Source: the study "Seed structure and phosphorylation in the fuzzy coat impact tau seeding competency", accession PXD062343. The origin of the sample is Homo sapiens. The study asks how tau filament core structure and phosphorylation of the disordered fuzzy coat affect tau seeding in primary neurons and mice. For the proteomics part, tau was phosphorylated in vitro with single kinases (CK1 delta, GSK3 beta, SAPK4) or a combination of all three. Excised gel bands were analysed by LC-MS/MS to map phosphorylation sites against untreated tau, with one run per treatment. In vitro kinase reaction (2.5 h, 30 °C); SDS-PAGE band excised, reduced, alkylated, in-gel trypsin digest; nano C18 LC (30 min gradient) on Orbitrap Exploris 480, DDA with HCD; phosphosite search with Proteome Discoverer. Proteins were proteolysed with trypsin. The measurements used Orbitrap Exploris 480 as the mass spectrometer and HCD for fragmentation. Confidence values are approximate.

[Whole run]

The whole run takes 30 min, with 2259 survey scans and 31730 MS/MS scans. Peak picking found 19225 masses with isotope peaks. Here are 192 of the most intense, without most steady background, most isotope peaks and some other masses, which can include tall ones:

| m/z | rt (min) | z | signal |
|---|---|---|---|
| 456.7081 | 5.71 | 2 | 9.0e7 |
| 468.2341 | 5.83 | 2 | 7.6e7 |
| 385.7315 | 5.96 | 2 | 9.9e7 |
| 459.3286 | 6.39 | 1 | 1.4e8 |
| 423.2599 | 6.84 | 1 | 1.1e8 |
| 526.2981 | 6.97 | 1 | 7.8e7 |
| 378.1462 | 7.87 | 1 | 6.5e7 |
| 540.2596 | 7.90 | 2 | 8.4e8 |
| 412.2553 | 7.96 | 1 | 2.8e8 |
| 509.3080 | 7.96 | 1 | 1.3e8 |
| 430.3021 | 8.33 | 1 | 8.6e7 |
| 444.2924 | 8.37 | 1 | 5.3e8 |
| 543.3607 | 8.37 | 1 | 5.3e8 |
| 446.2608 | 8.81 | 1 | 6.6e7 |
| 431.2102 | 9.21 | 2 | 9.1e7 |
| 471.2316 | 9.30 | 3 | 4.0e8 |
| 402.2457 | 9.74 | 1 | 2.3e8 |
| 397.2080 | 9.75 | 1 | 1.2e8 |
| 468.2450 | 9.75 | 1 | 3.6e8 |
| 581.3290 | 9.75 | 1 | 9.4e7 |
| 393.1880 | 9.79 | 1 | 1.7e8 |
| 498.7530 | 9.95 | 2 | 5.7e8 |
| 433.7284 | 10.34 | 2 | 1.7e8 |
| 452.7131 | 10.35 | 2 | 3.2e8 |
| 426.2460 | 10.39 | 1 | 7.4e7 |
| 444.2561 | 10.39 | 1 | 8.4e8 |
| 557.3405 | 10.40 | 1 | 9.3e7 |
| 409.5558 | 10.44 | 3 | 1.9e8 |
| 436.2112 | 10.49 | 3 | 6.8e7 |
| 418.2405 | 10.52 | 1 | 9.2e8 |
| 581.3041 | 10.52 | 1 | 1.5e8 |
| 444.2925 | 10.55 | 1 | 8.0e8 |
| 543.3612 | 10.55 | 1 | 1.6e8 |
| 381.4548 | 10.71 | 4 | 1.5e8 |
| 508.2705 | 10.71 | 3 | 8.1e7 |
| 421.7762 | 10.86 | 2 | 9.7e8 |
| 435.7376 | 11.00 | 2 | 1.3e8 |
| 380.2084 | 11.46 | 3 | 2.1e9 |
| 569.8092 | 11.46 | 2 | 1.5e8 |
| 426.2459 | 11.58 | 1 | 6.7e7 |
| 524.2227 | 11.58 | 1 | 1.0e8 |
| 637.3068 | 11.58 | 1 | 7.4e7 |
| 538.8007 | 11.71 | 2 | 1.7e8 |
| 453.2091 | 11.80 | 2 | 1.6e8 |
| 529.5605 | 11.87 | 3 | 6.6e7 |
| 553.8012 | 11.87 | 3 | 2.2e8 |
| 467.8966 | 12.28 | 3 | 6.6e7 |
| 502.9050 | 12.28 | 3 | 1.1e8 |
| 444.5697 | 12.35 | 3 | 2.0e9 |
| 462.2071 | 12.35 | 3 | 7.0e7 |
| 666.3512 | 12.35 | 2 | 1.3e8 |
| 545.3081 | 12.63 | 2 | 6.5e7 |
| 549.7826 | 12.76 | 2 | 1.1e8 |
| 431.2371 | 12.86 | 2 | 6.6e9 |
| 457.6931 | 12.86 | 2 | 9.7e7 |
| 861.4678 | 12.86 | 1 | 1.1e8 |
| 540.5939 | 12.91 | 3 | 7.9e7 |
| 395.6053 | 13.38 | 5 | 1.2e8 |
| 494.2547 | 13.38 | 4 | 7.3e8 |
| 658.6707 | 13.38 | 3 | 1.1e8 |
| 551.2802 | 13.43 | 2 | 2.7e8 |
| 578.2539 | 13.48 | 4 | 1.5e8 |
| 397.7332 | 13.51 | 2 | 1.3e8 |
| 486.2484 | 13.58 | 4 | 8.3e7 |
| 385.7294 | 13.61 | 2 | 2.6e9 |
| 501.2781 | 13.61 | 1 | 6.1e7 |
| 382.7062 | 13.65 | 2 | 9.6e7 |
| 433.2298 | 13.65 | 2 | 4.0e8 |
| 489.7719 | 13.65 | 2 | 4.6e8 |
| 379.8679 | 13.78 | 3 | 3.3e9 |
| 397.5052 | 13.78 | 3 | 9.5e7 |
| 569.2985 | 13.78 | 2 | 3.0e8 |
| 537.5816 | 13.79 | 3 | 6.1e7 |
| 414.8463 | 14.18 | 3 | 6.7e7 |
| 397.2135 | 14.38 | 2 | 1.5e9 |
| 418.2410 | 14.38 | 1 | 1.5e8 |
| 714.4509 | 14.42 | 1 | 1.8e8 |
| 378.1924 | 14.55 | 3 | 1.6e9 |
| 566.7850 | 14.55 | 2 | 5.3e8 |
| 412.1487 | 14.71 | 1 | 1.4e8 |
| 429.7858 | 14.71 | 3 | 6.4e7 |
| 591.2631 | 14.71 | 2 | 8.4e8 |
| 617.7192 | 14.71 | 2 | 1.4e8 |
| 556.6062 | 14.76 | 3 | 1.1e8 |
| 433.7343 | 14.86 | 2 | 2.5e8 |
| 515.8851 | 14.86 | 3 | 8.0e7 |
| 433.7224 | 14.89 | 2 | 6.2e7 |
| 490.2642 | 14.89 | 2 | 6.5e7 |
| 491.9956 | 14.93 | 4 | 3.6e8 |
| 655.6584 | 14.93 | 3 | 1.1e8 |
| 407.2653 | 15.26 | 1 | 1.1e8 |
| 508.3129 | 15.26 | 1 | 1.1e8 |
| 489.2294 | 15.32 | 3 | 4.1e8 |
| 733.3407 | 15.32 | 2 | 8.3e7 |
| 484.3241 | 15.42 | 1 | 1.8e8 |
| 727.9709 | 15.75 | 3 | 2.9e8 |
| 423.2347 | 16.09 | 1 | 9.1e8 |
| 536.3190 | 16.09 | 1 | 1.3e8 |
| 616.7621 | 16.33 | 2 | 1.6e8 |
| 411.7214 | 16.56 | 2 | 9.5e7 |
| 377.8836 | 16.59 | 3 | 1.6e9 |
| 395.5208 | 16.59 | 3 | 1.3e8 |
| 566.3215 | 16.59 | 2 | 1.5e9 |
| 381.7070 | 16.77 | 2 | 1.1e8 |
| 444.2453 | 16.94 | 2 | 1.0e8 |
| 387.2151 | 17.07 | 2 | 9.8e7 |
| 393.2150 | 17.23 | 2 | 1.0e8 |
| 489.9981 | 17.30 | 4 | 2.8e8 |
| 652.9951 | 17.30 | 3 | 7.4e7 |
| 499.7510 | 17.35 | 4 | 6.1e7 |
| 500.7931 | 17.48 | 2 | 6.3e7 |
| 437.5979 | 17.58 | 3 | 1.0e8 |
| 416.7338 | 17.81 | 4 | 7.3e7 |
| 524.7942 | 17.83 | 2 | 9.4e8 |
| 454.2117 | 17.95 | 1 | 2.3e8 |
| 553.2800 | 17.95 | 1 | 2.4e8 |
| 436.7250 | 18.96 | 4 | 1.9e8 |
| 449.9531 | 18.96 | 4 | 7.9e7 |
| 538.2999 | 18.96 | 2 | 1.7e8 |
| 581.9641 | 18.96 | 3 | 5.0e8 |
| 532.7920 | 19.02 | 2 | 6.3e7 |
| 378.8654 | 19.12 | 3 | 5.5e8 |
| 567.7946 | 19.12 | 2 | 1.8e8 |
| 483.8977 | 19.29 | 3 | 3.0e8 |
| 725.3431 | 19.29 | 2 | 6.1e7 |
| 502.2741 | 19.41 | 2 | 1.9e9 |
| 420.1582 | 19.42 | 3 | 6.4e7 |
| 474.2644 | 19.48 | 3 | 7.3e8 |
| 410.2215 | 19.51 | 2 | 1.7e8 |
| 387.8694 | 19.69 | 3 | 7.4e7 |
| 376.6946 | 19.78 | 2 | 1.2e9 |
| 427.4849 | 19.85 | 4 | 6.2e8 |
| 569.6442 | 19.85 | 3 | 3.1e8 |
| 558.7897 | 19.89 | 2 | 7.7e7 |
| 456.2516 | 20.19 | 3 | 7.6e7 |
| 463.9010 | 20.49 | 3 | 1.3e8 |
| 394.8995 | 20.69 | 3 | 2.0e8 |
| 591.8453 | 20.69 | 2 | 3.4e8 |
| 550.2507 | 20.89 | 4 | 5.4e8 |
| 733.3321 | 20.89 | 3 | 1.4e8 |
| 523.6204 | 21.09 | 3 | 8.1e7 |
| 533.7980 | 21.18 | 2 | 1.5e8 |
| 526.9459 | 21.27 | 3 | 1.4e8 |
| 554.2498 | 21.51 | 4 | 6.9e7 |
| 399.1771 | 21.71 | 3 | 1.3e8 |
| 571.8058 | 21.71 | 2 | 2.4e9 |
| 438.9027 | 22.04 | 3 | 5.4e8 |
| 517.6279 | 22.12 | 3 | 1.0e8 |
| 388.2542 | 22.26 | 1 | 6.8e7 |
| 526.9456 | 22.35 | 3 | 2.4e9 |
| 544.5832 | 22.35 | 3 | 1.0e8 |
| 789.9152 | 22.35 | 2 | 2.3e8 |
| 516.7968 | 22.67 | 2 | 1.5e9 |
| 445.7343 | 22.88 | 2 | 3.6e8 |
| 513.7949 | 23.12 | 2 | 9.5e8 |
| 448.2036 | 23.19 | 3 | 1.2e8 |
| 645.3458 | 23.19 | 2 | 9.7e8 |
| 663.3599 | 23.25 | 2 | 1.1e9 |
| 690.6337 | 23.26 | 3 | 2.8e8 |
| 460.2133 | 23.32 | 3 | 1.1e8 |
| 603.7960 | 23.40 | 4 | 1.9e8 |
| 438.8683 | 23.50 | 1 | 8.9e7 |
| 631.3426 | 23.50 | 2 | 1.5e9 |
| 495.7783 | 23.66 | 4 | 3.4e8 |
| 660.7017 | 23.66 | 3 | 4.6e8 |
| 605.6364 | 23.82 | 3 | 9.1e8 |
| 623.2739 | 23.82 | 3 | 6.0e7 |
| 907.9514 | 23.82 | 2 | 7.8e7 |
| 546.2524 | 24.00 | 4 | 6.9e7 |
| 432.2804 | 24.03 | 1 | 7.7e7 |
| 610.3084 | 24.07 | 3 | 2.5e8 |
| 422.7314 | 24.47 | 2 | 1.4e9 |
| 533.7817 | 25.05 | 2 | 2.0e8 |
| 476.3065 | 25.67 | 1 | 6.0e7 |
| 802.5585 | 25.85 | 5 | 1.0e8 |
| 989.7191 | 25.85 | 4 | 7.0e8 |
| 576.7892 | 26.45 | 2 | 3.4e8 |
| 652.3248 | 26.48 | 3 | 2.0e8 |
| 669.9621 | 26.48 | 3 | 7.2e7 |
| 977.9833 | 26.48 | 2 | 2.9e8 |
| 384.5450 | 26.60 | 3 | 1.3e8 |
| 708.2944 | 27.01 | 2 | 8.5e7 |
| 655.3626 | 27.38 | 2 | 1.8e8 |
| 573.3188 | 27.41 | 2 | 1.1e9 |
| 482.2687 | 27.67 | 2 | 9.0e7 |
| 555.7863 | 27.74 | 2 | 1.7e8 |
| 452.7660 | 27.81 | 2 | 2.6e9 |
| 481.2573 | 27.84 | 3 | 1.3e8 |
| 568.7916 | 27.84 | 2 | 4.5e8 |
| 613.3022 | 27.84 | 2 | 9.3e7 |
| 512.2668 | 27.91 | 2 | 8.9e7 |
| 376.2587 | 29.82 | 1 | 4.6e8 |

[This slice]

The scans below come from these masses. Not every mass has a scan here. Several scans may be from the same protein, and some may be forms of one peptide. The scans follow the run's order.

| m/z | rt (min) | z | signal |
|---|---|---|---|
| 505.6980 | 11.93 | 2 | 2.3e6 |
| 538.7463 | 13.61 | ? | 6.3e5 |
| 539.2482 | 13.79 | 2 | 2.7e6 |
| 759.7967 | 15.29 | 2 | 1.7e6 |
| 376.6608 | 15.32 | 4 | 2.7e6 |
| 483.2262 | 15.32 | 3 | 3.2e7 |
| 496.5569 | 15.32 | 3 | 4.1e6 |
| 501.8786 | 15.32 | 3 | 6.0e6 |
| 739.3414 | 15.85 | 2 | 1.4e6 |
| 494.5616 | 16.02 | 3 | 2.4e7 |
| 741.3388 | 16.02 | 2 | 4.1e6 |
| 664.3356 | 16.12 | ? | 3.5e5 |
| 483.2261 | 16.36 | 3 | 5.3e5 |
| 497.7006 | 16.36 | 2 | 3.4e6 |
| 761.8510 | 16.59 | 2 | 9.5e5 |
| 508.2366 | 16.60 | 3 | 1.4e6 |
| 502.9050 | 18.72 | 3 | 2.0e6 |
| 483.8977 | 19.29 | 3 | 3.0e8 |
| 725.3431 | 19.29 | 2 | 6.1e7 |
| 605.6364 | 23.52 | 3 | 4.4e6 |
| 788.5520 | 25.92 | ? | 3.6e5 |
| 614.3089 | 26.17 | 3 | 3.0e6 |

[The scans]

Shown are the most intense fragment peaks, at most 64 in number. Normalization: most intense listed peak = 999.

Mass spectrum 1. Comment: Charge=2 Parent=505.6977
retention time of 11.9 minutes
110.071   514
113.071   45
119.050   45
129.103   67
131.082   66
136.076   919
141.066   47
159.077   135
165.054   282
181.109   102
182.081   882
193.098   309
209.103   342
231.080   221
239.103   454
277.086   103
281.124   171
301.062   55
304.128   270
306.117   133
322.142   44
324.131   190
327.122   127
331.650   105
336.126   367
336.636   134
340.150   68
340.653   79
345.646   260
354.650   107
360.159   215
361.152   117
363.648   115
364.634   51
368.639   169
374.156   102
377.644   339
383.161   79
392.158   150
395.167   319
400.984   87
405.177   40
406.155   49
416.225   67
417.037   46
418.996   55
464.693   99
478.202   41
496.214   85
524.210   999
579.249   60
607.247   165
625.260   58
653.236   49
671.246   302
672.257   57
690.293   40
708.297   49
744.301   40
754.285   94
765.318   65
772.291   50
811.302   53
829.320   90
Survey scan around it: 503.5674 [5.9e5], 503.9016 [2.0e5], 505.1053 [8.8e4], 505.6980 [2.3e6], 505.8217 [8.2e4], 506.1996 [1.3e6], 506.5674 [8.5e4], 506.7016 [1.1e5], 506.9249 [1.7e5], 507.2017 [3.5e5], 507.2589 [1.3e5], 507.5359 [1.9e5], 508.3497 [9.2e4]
Annotation: 110.07 imm H; 131.08 TG-CO internal; 136.08 imm Y; 141.07 TG-H2O internal; 159.08 TG internal; 181.11 a2; 182.08 y1; 209.10 b2; 239.10 y2; 277.09 EM[Oxidation] internal; 306.12 b3-H2O; 322.14 y3-H2O; 324.13 b3; 327.12 b6-H2O++; 336.13 b6++; 340.15 y3; 377.64 b7-H2O++; 395.17 b4; 406.16 b8-H2O++; 496.21 a5; 524.21 b5; 607.25 b6-CH4SO; 653.24 b6-H2O; 671.25 b6; 708.30 b7-CH4SO; 744.30 a7; 754.29 b7-H2O; 765.32 b8-CH4SO; 772.29 b7; 811.30 b8-H2O; 829.32 b8
Proposed sequence: HADAEM[Oxidation]TGY
Confidence: 0.99
Source protein: Mitogen-activated protein kinase 13 (MAPK13, O15264)

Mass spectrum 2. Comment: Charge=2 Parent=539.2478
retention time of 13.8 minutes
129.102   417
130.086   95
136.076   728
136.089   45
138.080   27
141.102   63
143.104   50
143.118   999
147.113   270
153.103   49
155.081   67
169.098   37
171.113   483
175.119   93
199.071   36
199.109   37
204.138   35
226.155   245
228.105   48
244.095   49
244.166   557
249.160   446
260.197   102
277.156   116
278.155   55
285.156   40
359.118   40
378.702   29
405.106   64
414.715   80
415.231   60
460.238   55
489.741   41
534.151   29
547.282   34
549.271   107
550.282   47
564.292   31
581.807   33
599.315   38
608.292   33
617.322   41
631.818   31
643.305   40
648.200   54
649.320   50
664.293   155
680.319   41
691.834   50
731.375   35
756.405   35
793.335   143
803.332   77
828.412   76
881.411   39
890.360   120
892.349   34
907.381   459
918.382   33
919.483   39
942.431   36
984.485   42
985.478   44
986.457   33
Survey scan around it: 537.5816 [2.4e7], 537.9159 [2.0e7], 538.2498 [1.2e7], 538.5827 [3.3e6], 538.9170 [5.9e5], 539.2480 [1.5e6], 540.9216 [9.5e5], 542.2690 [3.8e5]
Annotation: 129.10 y1-H2O; 130.09 y1-NH3; 143.12 a2; 147.11 y1; 153.10 b2-H2O; 171.11 b2; 260.20 y2; 285.16 b3; 359.12 NED internal; 405.11 EDC[Carbamidomethyl] internal; 534.15 EDC[Carbamidomethyl]E internal; 549.27 y4; 664.29 y5; 793.34 y6; 890.36 y7-NH3; 907.38 y7
Proposed sequence: AVNEDC[Carbamidomethyl]ELK
Confidence: 0.99
Source protein: Mitogen-activated protein kinase 13 (MAPK13, O15264) (or a close relative)

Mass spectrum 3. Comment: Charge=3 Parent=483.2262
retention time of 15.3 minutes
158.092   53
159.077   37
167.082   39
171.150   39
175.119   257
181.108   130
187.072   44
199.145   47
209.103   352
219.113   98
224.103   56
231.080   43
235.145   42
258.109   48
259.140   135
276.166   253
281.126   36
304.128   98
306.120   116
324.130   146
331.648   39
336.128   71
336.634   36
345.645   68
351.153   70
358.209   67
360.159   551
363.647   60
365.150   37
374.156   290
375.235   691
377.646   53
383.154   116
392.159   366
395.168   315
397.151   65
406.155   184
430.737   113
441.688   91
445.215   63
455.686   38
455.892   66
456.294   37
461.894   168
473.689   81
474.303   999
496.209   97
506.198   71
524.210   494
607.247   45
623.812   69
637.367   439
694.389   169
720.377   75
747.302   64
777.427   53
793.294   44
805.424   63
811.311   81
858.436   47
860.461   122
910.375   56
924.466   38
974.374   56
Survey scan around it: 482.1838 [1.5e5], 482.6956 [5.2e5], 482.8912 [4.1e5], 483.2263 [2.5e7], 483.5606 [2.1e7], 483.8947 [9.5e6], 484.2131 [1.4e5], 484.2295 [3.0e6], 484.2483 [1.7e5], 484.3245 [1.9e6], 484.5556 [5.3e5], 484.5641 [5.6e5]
Relative to scan 1, the neutral mass is about 437.28 Da heavier. Shared peaks include scan 1's b2, b3, b4, b5 and b6++. Shifted by that mass: scan 1's y3 to 777.43 (y7 here).
Annotation: 158.09 y1-NH3; 159.08 AD-CO internal; 171.15 VV-CO internal; 175.12 y1; 181.11 a2; 187.07 AD internal; 199.15 VV internal; 209.10 b2; 231.08 M[Oxidation]T[Dehydrated] internal; 258.11 ADA internal; 259.14 y2-NH3; 276.17 y2; 304.13 T[Dehydrated]GY internal; 306.12 b3-H2O; 324.13 b3; 336.13 b6++; 358.21 y3-NH3; 375.24 y3; 377.65 b7++; 395.17 b4; 397.15 b8-H2O++; 406.16 b8++; 456.29 y4-H2O; 461.89 prec-CH4SO+++; 474.30 y4; 506.20 b5-H2O; 524.21 b5; 607.25 b6-CH4SO; 637.37 y5; 694.39 y6; 747.30 b8-CH4SO; 777.43 y7; 793.29 b8-H2O; 811.31 b8; 860.46 y8-CH4SO; 910.38 b9-CH4SO; 924.47 y8; 974.37 b9
Proposed sequence: HADAEM[Oxidation]T[Dehydrated]GYVVTR
Confidence: 0.90
Source protein: Mitogen-activated protein kinase 13 (MAPK13, O15264)

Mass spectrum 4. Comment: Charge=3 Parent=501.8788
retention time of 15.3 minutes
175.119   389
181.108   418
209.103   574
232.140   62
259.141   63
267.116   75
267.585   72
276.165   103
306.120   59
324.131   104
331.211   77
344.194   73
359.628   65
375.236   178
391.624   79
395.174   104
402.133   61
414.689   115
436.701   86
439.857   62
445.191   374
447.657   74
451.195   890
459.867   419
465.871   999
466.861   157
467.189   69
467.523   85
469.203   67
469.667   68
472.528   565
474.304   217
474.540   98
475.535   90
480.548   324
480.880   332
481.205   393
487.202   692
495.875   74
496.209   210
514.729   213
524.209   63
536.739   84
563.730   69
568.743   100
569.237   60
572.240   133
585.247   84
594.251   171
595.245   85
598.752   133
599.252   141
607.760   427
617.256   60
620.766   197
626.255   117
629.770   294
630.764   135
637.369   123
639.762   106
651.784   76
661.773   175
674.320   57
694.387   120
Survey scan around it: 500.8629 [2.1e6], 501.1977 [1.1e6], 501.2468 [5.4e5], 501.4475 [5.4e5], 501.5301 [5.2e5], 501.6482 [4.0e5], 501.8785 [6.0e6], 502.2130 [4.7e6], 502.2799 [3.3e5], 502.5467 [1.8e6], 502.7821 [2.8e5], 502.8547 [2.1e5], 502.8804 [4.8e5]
Relative to scan 3, this peptide measures about 55.96 Da heavier. The peaks in common include that scan's b2, b3, y1, y2, y3, y4, y5 and y6.
Annotation: 175.12 y1; 181.11 a2; 209.10 b2; 259.14 y2-NH3; 276.17 y2; 306.12 b3-H2O; 324.13 b3; 375.24 y3; 474.30 y4; 480.55 prec-CH4SO+++; 480.88 prec-CH4SO+++ isotope; 495.88 prec-H2O+++; 496.21 prec-NH3+++; 637.37 y5; 694.39 y6
Proposed sequence: HADAEM[Oxidation]TGYVVTR with a calcium ion in place of two protons (+37.947 Da) (unlocalised)
Confidence: 0.90
Source protein: Mitogen-activated protein kinase 13 (MAPK13, O15264)

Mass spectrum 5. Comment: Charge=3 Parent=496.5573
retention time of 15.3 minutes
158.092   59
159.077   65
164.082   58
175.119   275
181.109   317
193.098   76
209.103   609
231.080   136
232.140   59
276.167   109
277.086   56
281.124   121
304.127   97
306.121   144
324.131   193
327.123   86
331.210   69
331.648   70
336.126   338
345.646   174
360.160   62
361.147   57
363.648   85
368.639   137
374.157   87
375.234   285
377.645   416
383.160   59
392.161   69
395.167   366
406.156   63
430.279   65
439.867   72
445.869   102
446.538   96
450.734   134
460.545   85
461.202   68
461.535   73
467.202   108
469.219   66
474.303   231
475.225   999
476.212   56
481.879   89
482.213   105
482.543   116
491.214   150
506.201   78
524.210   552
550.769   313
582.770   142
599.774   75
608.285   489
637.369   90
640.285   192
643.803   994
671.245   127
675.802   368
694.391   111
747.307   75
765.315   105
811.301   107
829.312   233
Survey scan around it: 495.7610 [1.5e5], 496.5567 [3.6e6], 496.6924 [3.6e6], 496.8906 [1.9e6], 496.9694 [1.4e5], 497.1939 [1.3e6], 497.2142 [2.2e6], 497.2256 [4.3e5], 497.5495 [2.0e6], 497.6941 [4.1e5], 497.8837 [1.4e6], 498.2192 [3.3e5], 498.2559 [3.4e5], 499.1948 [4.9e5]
Annotation: no assignments
Proposed sequence: not identified

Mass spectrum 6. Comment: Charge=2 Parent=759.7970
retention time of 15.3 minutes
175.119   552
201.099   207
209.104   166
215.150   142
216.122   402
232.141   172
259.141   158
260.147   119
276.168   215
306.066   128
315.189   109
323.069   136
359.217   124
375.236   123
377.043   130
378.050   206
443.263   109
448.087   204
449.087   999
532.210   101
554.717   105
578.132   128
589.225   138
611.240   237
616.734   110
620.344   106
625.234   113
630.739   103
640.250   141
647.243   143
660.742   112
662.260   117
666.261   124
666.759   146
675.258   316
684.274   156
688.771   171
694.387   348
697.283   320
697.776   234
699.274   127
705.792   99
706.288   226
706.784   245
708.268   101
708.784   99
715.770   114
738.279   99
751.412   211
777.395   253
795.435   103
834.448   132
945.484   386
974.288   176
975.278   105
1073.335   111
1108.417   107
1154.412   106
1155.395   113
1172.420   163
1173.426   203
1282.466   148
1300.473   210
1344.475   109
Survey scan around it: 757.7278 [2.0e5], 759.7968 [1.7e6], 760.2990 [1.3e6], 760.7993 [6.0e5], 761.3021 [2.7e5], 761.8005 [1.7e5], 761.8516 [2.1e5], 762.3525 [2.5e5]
Against scan 4, this peptide measures about 14.96 Da heavier. Shared peaks include scan 4's b2, y1, y2, y3 and y6.
Annotation: 175.12 y1; 209.10 b2; 259.14 y2-NH3; 276.17 y2; 375.24 y3; 377.04 b3; 620.34 y5-NH3; 647.24 y11-NH3++; 694.39 y6; 795.44 y7; 1344.48 b12
Proposed sequence: HADAEM[Oxidation]TGYVVTR plus an iron(III) ion in place of three protons (+52.911 Da), site not determined
Confidence: 0.90
Source protein: Mitogen-activated protein kinase 13 (MAPK13, O15264)

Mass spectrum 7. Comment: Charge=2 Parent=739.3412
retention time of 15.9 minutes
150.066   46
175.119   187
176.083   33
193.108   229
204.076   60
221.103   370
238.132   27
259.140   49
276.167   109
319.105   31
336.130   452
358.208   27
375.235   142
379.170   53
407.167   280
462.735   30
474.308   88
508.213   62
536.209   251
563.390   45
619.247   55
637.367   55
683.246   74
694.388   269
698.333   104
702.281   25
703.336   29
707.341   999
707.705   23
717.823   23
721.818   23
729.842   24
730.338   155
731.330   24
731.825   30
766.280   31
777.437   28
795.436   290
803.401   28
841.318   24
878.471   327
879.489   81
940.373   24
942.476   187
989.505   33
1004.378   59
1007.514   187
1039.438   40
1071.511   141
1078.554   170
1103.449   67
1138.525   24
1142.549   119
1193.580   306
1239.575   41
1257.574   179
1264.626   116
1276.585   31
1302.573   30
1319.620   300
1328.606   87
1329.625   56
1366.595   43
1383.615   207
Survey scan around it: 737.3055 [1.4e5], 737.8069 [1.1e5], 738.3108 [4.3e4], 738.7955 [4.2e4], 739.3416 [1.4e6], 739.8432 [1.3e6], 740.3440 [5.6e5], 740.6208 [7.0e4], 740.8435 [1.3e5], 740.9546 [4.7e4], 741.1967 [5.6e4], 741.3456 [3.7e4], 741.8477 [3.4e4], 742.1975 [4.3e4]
Against scan 4, the neutral mass is about 25.95 Da lighter. The peaks in common include that scan's y1, y2, y3, y4, y5 and y6.
Annotation: 175.12 y1; 259.14 y2-NH3; 276.17 y2; 358.21 y3-NH3; 375.24 y3; 474.31 y4; 637.37 y5; 683.25 b6; 694.39 y6; 730.34 prec-H2O++; 766.28 b7-H2O; 795.44 y7; 841.32 b8; 1004.38 b9; 1103.45 b10
Proposed sequence: [Formyl]-HADAEMTGYVVTR
Confidence: 0.60
Source protein: Mitogen-activated protein kinase 13 (MAPK13, O15264), if the peptide is right

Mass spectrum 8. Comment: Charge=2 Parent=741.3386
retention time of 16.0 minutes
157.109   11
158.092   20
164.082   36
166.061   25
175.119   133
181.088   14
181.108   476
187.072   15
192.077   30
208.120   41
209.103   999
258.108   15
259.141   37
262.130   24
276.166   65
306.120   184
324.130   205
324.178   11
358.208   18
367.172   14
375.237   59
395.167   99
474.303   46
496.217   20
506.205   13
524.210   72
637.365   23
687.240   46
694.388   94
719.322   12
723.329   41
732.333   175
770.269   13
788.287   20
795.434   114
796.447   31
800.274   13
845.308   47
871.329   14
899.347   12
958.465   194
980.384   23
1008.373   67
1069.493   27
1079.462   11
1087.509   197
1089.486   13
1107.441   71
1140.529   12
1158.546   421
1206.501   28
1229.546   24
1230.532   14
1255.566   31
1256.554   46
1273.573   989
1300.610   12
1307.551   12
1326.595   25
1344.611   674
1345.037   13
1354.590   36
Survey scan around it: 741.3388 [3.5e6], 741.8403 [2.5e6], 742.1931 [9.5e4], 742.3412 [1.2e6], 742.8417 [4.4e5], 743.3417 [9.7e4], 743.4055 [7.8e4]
Relative to scan 4, the neutral mass is about 21.95 Da lighter. The peaks in common include scan 4's b2, b3, y1, y2, y3, y4, y5 and y6.
Annotation: 157.11 y1-H2O; 158.09 y1-NH3; 175.12 y1; 181.11 a2; 187.07 AD internal; 209.10 b2; 258.11 ADA internal; 259.14 y2-NH3; 276.17 y2; 306.12 b3-H2O; 324.13 b3; 358.21 y3-NH3; 367.17 a4; 375.24 y3; 395.17 b4; 474.30 y4; 496.22 a5; 524.21 b5; 637.37 y5; 687.24 b6; 694.39 y6; 732.33 prec-H2O++; 788.29 b7; 795.43 y7; 845.31 b8; 958.47 y8; 980.38 a9; 1008.37 b9; 1069.49 y9-H2O; 1087.51 y9; 1107.44 b10; 1140.53 y10-H2O; 1158.55 y10; 1206.50 b11; 1255.57 y11-H2O; 1256.55 y11-NH3; 1273.57 y11; 1307.55 b12; 1326.60 y12-H2O; 1344.61 y12
Proposed sequence: HADAEM[Dioxidation]TGYVVTR
Confidence: 0.90
Source protein: Mitogen-activated protein kinase 13 (MAPK13, O15264)

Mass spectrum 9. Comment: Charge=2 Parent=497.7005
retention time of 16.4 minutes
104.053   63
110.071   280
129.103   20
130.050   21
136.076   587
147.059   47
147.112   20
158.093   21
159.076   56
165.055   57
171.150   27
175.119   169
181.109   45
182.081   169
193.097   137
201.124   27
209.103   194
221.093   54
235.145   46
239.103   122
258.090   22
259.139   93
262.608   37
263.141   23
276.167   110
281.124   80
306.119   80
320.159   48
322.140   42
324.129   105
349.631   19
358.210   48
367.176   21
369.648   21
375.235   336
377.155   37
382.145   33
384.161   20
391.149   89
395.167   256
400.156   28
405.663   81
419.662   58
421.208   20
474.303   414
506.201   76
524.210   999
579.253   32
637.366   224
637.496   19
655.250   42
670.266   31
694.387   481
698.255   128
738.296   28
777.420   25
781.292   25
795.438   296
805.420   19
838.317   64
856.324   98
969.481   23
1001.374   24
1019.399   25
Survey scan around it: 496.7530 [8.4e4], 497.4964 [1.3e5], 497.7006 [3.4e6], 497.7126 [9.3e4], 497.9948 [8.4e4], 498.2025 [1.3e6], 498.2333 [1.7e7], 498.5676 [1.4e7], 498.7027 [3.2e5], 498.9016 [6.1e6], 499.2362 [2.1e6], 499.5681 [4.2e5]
Relative to scan 1, the neutral mass is about 15.99 Da lighter. Recurring here: scan 1's b2, b3, b4, b5, y1 and y2. Shifted by that mass: scan 1's b6 to 655.25.
Annotation: 104.05 imm M; 110.07 imm H; 136.08 imm Y; 159.08 TG internal; 181.11 a2; 182.08 y1; 209.10 b2; 221.09 y2-H2O; 239.10 y2; 262.61 b5++; 306.12 b3-H2O; 322.14 y3-H2O; 324.13 b3; 369.65 b7-H2O++; 377.16 b4-H2O; 395.17 b4; 506.20 b5-H2O; 524.21 b5; 655.25 b6
Proposed sequence: HADAEMTGY
Confidence: 0.99
Source protein: Mitogen-activated protein kinase 13 (MAPK13, O15264)

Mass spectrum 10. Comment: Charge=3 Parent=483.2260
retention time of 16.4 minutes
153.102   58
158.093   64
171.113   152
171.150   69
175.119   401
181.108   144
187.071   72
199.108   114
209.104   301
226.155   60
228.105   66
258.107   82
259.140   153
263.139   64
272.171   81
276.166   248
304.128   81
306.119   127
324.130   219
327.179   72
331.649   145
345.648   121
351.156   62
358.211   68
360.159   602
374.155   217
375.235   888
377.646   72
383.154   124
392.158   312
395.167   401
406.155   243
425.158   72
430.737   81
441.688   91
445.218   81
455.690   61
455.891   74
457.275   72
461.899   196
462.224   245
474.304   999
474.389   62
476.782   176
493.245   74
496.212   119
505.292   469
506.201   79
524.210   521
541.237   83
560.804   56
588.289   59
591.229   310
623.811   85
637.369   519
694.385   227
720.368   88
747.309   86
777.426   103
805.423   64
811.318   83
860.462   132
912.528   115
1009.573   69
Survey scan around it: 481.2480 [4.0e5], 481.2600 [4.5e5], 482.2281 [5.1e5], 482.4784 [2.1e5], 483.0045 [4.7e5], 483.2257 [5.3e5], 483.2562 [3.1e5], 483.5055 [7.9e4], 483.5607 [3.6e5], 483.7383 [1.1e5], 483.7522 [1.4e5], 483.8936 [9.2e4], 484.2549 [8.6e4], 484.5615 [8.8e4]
Same precursor as scan 3. The peaks in common include that scan's b8++, y1, y2, y3, y4, y5, y6 and y7.
Annotation: 158.09 y1-NH3; 175.12 y1; 181.11 a2; 187.07 AD internal; 209.10 b2; 258.11 ADA internal; 259.14 y2-NH3; 263.14 YV internal; 276.17 y2; 304.13 T[Dehydrated]GY internal; 306.12 b3-H2O; 324.13 b3; 358.21 y3-NH3; 375.24 y3; 377.65 b7++; 395.17 b4; 406.16 b8++; 457.28 y4-NH3; 474.30 y4; 496.21 a5; 506.20 b5-H2O; 524.21 b5; 637.37 y5; 694.39 y6; 747.31 b8-CH4SO; 777.43 y7; 860.46 y8-CH4SO
Proposed sequence: HADAEM[Oxidation]T[Dehydrated]GYVVTR
Confidence: 0.90
Source protein: Mitogen-activated protein kinase 13 (MAPK13, O15264)

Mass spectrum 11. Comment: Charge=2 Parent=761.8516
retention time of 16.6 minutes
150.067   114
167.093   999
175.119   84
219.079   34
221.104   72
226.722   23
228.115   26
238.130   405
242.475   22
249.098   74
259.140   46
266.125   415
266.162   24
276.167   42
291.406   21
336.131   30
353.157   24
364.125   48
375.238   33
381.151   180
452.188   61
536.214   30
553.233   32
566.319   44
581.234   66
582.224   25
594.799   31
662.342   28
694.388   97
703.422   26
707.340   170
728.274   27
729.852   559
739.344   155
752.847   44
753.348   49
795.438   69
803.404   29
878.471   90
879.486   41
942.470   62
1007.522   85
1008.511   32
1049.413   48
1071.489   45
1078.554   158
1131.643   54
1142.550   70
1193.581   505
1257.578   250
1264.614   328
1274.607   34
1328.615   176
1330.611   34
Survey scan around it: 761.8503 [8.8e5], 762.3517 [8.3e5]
Against scan 6, the neutral mass is about 4.11 Da heavier. Recurring here: scan 6's y1, y2, y3, y6 and y7. Shifted by that mass: scan 6's b3 to 381.15.
Annotation: 167.09 a1; 175.12 y1; 238.13 a2; 259.14 y2-NH3; 266.13 b2; 276.17 y2; 353.16 a3; 375.24 y3; 381.15 b3; 452.19 b4; 553.23 a5; 581.23 b5; 694.39 y6; 728.27 b6; 729.85 prec-CH4SO++; 752.85 prec-H2O++; 753.35 prec-H2O++ isotope; 795.44 y7; 878.47 y8-CH4SO; 942.47 y8; 1007.52 y9-CH4SO; 1078.55 y10-CH4SO; 1142.55 y10; 1193.58 y11-CH4SO; 1257.58 y11; 1264.61 y12-CH4SO; 1328.62 y12
Proposed sequence: H[Carbamidomethyl]ADAEM[Oxidation]TGYVVTR
Confidence: 0.70
Could also be: [Carbamidomethyl]-HADAEM[Oxidation]TGYVVTR (confidence 0.20)
The fragments leave the site open.
Source protein: Mitogen-activated protein kinase 13 (MAPK13, O15264)

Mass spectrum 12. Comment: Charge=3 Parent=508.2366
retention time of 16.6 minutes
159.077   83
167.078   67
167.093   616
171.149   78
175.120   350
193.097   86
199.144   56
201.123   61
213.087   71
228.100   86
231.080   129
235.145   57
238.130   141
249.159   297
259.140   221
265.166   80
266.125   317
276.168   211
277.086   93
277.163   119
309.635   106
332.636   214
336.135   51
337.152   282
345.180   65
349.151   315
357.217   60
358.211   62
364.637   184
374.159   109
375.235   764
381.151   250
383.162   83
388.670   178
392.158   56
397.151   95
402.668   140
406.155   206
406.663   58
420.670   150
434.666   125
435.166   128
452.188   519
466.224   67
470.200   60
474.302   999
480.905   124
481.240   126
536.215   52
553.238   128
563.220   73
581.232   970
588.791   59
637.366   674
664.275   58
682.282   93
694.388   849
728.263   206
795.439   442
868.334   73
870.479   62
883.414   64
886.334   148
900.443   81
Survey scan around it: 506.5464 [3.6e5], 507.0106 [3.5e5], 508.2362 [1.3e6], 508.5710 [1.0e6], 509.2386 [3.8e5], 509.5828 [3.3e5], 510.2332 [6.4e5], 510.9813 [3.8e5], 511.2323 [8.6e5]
Annotation: 159.08 TG internal; 167.09 a1; 171.15 VV-CO internal; 175.12 y1; 199.14 VV internal; 201.12 VT internal; 238.13 a2; 259.14 y2-NH3; 266.13 b2; 276.17 y2; 277.09 EM[Oxidation] internal; 358.21 y3-NH3; 364.64 b6++; 375.24 y3; 381.15 b3; 406.16 b7-H2O++; 434.67 b8-H2O++; 435.17 b8-H2O++ isotope; 452.19 b4; 474.30 y4; 553.24 a5; 563.22 b5-H2O; 581.23 b5; 637.37 y5; 694.39 y6; 728.26 b6; 795.44 y7; 886.33 b8
Proposed sequence: H[Carbamidomethyl]ADAEM[Oxidation]TGYVVTR
Confidence: 0.45
Could also be: [Carbamidomethyl]-HADAEM[Oxidation]TGYVVTR (confidence 0.25)
The fragments leave the site open.
Source protein: Mitogen-activated protein kinase 13 (MAPK13, O15264), if the peptide is right

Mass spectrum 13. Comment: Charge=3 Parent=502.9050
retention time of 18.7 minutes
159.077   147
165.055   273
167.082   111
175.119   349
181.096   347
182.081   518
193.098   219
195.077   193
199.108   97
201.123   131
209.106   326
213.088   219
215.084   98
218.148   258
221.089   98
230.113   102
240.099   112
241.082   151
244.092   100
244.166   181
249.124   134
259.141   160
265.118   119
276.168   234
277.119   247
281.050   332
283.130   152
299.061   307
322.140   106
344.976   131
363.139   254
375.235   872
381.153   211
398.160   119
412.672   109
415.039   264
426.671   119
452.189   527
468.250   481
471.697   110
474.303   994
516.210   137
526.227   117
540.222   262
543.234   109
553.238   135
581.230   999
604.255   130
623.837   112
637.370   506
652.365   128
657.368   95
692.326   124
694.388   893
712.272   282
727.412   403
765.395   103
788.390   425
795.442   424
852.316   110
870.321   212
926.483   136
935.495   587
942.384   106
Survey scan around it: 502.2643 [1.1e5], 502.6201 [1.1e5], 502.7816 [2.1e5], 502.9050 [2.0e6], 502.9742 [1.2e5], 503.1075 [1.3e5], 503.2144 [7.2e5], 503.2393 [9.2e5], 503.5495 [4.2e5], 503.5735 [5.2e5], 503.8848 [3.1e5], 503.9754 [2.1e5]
Against scan 8, the neutral mass is about 25.03 Da heavier. Shared peaks include that scan's b2, y1, y2, y3, y4, y5, y6 and y7. Moved by the same mass: that scan's b6 to 712.27.
Annotation: 159.08 TG internal; 175.12 y1; 201.12 VT internal; 209.11 b2; 244.09 AD[Carbamidomethyl] internal; 259.14 y2-NH3; 276.17 y2; 322.14 TGY internal; 363.14 b3-H2O; 375.24 y3; 381.15 b3; 398.16 b7-H2O++; 426.67 b8-H2O++; 452.19 b4; 474.30 y4; 553.24 a5; 581.23 b5; 637.37 y5; 694.39 y6; 712.27 b6; 795.44 y7; 926.48 y8
Proposed sequence: HAD[Carbamidomethyl]AEMTGYVVTR
Confidence: 0.55
Could also be: [Carbamidomethyl]-HADAEMTGYVVTR (confidence 0.15); H[Carbamidomethyl]ADAEMTGYVVTR (confidence 0.05)
The fragments leave the site open.
Source protein: Mitogen-activated protein kinase 13 (MAPK13, O15264), if the peptide is right

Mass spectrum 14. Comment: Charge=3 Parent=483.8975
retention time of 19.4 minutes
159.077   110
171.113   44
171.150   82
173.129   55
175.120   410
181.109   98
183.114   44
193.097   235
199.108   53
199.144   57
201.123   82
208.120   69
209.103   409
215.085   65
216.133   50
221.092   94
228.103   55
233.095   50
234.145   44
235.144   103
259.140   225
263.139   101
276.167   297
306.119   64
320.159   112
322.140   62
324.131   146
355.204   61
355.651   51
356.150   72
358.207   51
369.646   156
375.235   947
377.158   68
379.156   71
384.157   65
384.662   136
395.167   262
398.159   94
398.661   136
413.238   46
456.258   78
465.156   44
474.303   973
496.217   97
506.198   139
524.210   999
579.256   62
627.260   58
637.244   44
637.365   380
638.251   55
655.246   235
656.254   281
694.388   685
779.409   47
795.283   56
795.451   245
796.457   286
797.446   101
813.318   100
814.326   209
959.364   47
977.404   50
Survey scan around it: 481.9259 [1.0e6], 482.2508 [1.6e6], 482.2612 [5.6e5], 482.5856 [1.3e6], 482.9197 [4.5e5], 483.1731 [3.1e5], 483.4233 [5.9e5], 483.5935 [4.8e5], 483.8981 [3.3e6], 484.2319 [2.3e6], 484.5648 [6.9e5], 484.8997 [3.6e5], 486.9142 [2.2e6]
Relative to scan 8, this peptide measures about 31.99 Da lighter. Recurring here: scan 8's b4, b5, y1, y2, y3, y4, y5 and y6. Moved by the same mass: scan 8's b6 to 655.25, b8 to 813.32.
Annotation: 159.08 TG internal; 171.15 VV-CO internal; 173.13 VT-CO internal; 175.12 y1; 181.11 a2; 183.11 VT-H2O internal; 193.10 GY-CO internal; 199.14 VV internal; 201.12 VT internal; 209.10 b2; 215.09 MT-H2O internal; 221.09 GY internal; 233.10 MT internal; 235.14 YV-CO internal; 259.14 y2-NH3; 263.14 YV internal; 276.17 y2; 306.12 b3-H2O; 320.16 GYV internal; 322.14 TGY internal; 324.13 b3; 358.21 y3-NH3; 369.65 b7-H2O++; 375.24 y3; 377.16 b4-H2O; 395.17 b4; 398.16 b8-H2O++; 474.30 y4; 496.22 a5; 506.20 b5-H2O; 524.21 b5; 627.26 a6; 637.24 b6-H2O; 637.37 y5; 655.25 b6; 694.39 y6; 813.32 b8
Proposed sequence: HADAEMTGYVVTR
Confidence: 0.99
Source protein: Mitogen-activated protein kinase 13 (MAPK13, O15264)

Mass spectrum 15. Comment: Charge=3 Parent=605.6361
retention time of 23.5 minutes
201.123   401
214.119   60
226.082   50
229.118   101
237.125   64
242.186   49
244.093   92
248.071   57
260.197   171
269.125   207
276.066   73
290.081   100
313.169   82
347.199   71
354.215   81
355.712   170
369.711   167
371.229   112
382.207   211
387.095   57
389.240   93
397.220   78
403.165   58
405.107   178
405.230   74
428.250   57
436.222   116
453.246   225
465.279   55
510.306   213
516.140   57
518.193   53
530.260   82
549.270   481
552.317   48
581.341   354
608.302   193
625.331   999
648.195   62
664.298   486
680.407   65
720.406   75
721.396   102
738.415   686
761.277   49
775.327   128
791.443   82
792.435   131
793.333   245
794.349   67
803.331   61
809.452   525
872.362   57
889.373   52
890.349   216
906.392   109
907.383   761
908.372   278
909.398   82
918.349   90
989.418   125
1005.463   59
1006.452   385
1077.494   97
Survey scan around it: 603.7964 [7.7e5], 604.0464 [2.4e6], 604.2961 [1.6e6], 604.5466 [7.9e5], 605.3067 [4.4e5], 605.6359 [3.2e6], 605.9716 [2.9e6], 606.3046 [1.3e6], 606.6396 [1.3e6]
Compared with scan 2, the neutral mass is about 737.41 Da heavier. Shared peaks include that scan's y2, y4, y5, y6 and y7.
Annotation: 201.12 a2; 214.12 VN internal; 226.08 NE-H2O internal; 229.12 b2; 242.19 y2-H2O; 244.09 NE internal; 248.07 DC[Carbamidomethyl]-CO internal; 260.20 y2; 269.13 PGN internal; 276.07 DC[Carbamidomethyl] internal; 290.08 C[Carbamidomethyl]E internal; 313.17 b6++; 369.71 b7++; 371.23 y3-H2O; 382.21 PGNL internal; 387.10 EDC[Carbamidomethyl]-H2O internal; 389.24 y3; 397.22 KPGN internal; 403.17 C[Carbamidomethyl]EL internal; 405.11 EDC[Carbamidomethyl] internal; 405.23 b8++; 453.25 PGNLA internal; 518.19 DC[Carbamidomethyl]EL internal; 549.27 y4; 552.32 PGNLAV internal; 608.30 b6-NH3; 625.33 b6; 664.30 y5; 720.41 b7-H2O; 738.42 b7; 775.33 y6-H2O; 791.44 b8-H2O; 793.33 y6; 809.45 b8; 889.37 y7-H2O; 890.35 y7-NH3; 907.38 y7; 989.42 y8-NH3; 1006.45 y8; 1077.49 y9
Proposed sequence: DLKPGNLAVNEDC[Carbamidomethyl]ELK
Confidence: 0.99
Source protein: Mitogen-activated protein kinase 13 (MAPK13, O15264) (or a close relative)

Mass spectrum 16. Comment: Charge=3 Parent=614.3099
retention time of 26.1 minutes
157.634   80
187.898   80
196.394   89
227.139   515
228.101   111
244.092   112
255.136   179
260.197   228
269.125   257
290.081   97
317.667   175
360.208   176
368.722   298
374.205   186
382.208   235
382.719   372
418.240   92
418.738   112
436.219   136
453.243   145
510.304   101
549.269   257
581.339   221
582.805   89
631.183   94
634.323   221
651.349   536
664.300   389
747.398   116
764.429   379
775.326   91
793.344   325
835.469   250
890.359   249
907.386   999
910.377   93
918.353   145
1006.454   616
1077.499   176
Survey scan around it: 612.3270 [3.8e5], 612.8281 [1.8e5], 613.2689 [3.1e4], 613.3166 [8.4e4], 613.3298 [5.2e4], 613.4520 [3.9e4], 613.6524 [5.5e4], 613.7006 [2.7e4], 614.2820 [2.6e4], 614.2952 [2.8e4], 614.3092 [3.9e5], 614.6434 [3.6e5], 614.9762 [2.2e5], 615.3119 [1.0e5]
Relative to scan 15, this peptide measures about 26.02 Da heavier. Shared peaks include that scan's y2, y4, y5, y6, y7, y8 and y9. Shifted by that mass, divided by the ion's charge: scan 15's b2 to 255.14, b6 to 651.35, b7 to 764.43, b7++ to 382.72, b8 to 835.47.
Annotation: 227.14 a2; 244.09 NE internal; 255.14 b2; 260.20 y2; 269.13 PGN internal; 290.08 C[Carbamidomethyl]E internal; 317.67 b6-NH3++; 374.21 b7-NH3++; 382.21 PGNL internal; 382.72 b7++; 418.24 b8++; 549.27 y4; 634.32 b6-NH3; 651.35 b6; 664.30 y5; 747.40 b7-NH3; 764.43 b7; 775.33 y6-H2O; 793.34 y6; 835.47 b8; 890.36 y7-NH3; 907.39 y7; 1006.45 y8; 1077.50 y9
Proposed sequence: [Delta:H(2)C(2)]-DLKPGNLAVNEDC[Carbamidomethyl]ELK
Confidence: 0.75
Source protein: Mitogen-activated protein kinase 13 (MAPK13, O15264) (or a close relative), if the peptide is right

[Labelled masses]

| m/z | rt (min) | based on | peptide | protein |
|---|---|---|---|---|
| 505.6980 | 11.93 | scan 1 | HADAEM[Oxidation]TGY | MAPK13 |
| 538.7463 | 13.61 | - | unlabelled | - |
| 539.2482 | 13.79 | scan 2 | AVNEDC[Carbamidomethyl]ELK | MAPK13 (or a close relative) |
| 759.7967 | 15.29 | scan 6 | HADAEM[Oxidation]TGYVVTR with an iron(III) ion in place of three protons (+52.911 Da) (unlocalised) | MAPK13 |
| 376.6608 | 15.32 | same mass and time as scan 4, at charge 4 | HADAEM[Oxidation]TGYVVTR with a calcium ion in place of two protons (+37.947 Da); the site is not settled | MAPK13 |
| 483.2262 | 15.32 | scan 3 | HADAEM[Oxidation]T[Dehydrated]GYVVTR | MAPK13 |
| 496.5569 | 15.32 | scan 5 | unlabelled | - |
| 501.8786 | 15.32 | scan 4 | HADAEM[Oxidation]TGYVVTR, carrying a calcium ion in place of two protons (+37.947 Da) at an undetermined site | MAPK13 |
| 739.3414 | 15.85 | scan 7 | [Formyl]-HADAEMTGYVVTR (uncertain) | MAPK13, if the peptide is right |
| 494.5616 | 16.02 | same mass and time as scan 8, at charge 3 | HADAEM[Dioxidation]TGYVVTR | MAPK13 |
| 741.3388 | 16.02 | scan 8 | HADAEM[Dioxidation]TGYVVTR | MAPK13 |
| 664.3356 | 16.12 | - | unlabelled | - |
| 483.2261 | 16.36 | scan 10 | HADAEM[Oxidation]T[Dehydrated]GYVVTR | MAPK13 |
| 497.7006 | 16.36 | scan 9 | HADAEMTGY | MAPK13 |
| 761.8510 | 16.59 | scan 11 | H[Carbamidomethyl]ADAEM[Oxidation]TGYVVTR (site uncertain) | MAPK13 |
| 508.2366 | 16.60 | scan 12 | H[Carbamidomethyl]ADAEM[Oxidation]TGYVVTR (only a guess) | MAPK13, if the peptide is right |
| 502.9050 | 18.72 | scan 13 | HAD[Carbamidomethyl]AEMTGYVVTR (uncertain) | MAPK13, if the peptide is right |
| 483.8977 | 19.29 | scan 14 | HADAEMTGYVVTR | MAPK13 |
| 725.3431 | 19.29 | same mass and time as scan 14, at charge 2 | HADAEMTGYVVTR | MAPK13 |
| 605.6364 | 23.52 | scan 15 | DLKPGNLAVNEDC[Carbamidomethyl]ELK | MAPK13 (or a close relative) |
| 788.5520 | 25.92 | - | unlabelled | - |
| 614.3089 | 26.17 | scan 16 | [Delta:H(2)C(2)]-DLKPGNLAVNEDC[Carbamidomethyl]ELK (uncertain) | MAPK13 (or a close relative), if the peptide is right |

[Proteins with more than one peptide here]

- Scans 1, 2, 3, 4, 6, 8, 9, 10, 11, 14 and 15: 4 peptides of Mitogen-activated protein kinase 13 (MAPK13, O15264). These scans cover residues 150-165 and 174-186 of its 365 residues. 2 of the peptides could also come from a close relative. Scans 7, 12, 13 and 16 may belong here too.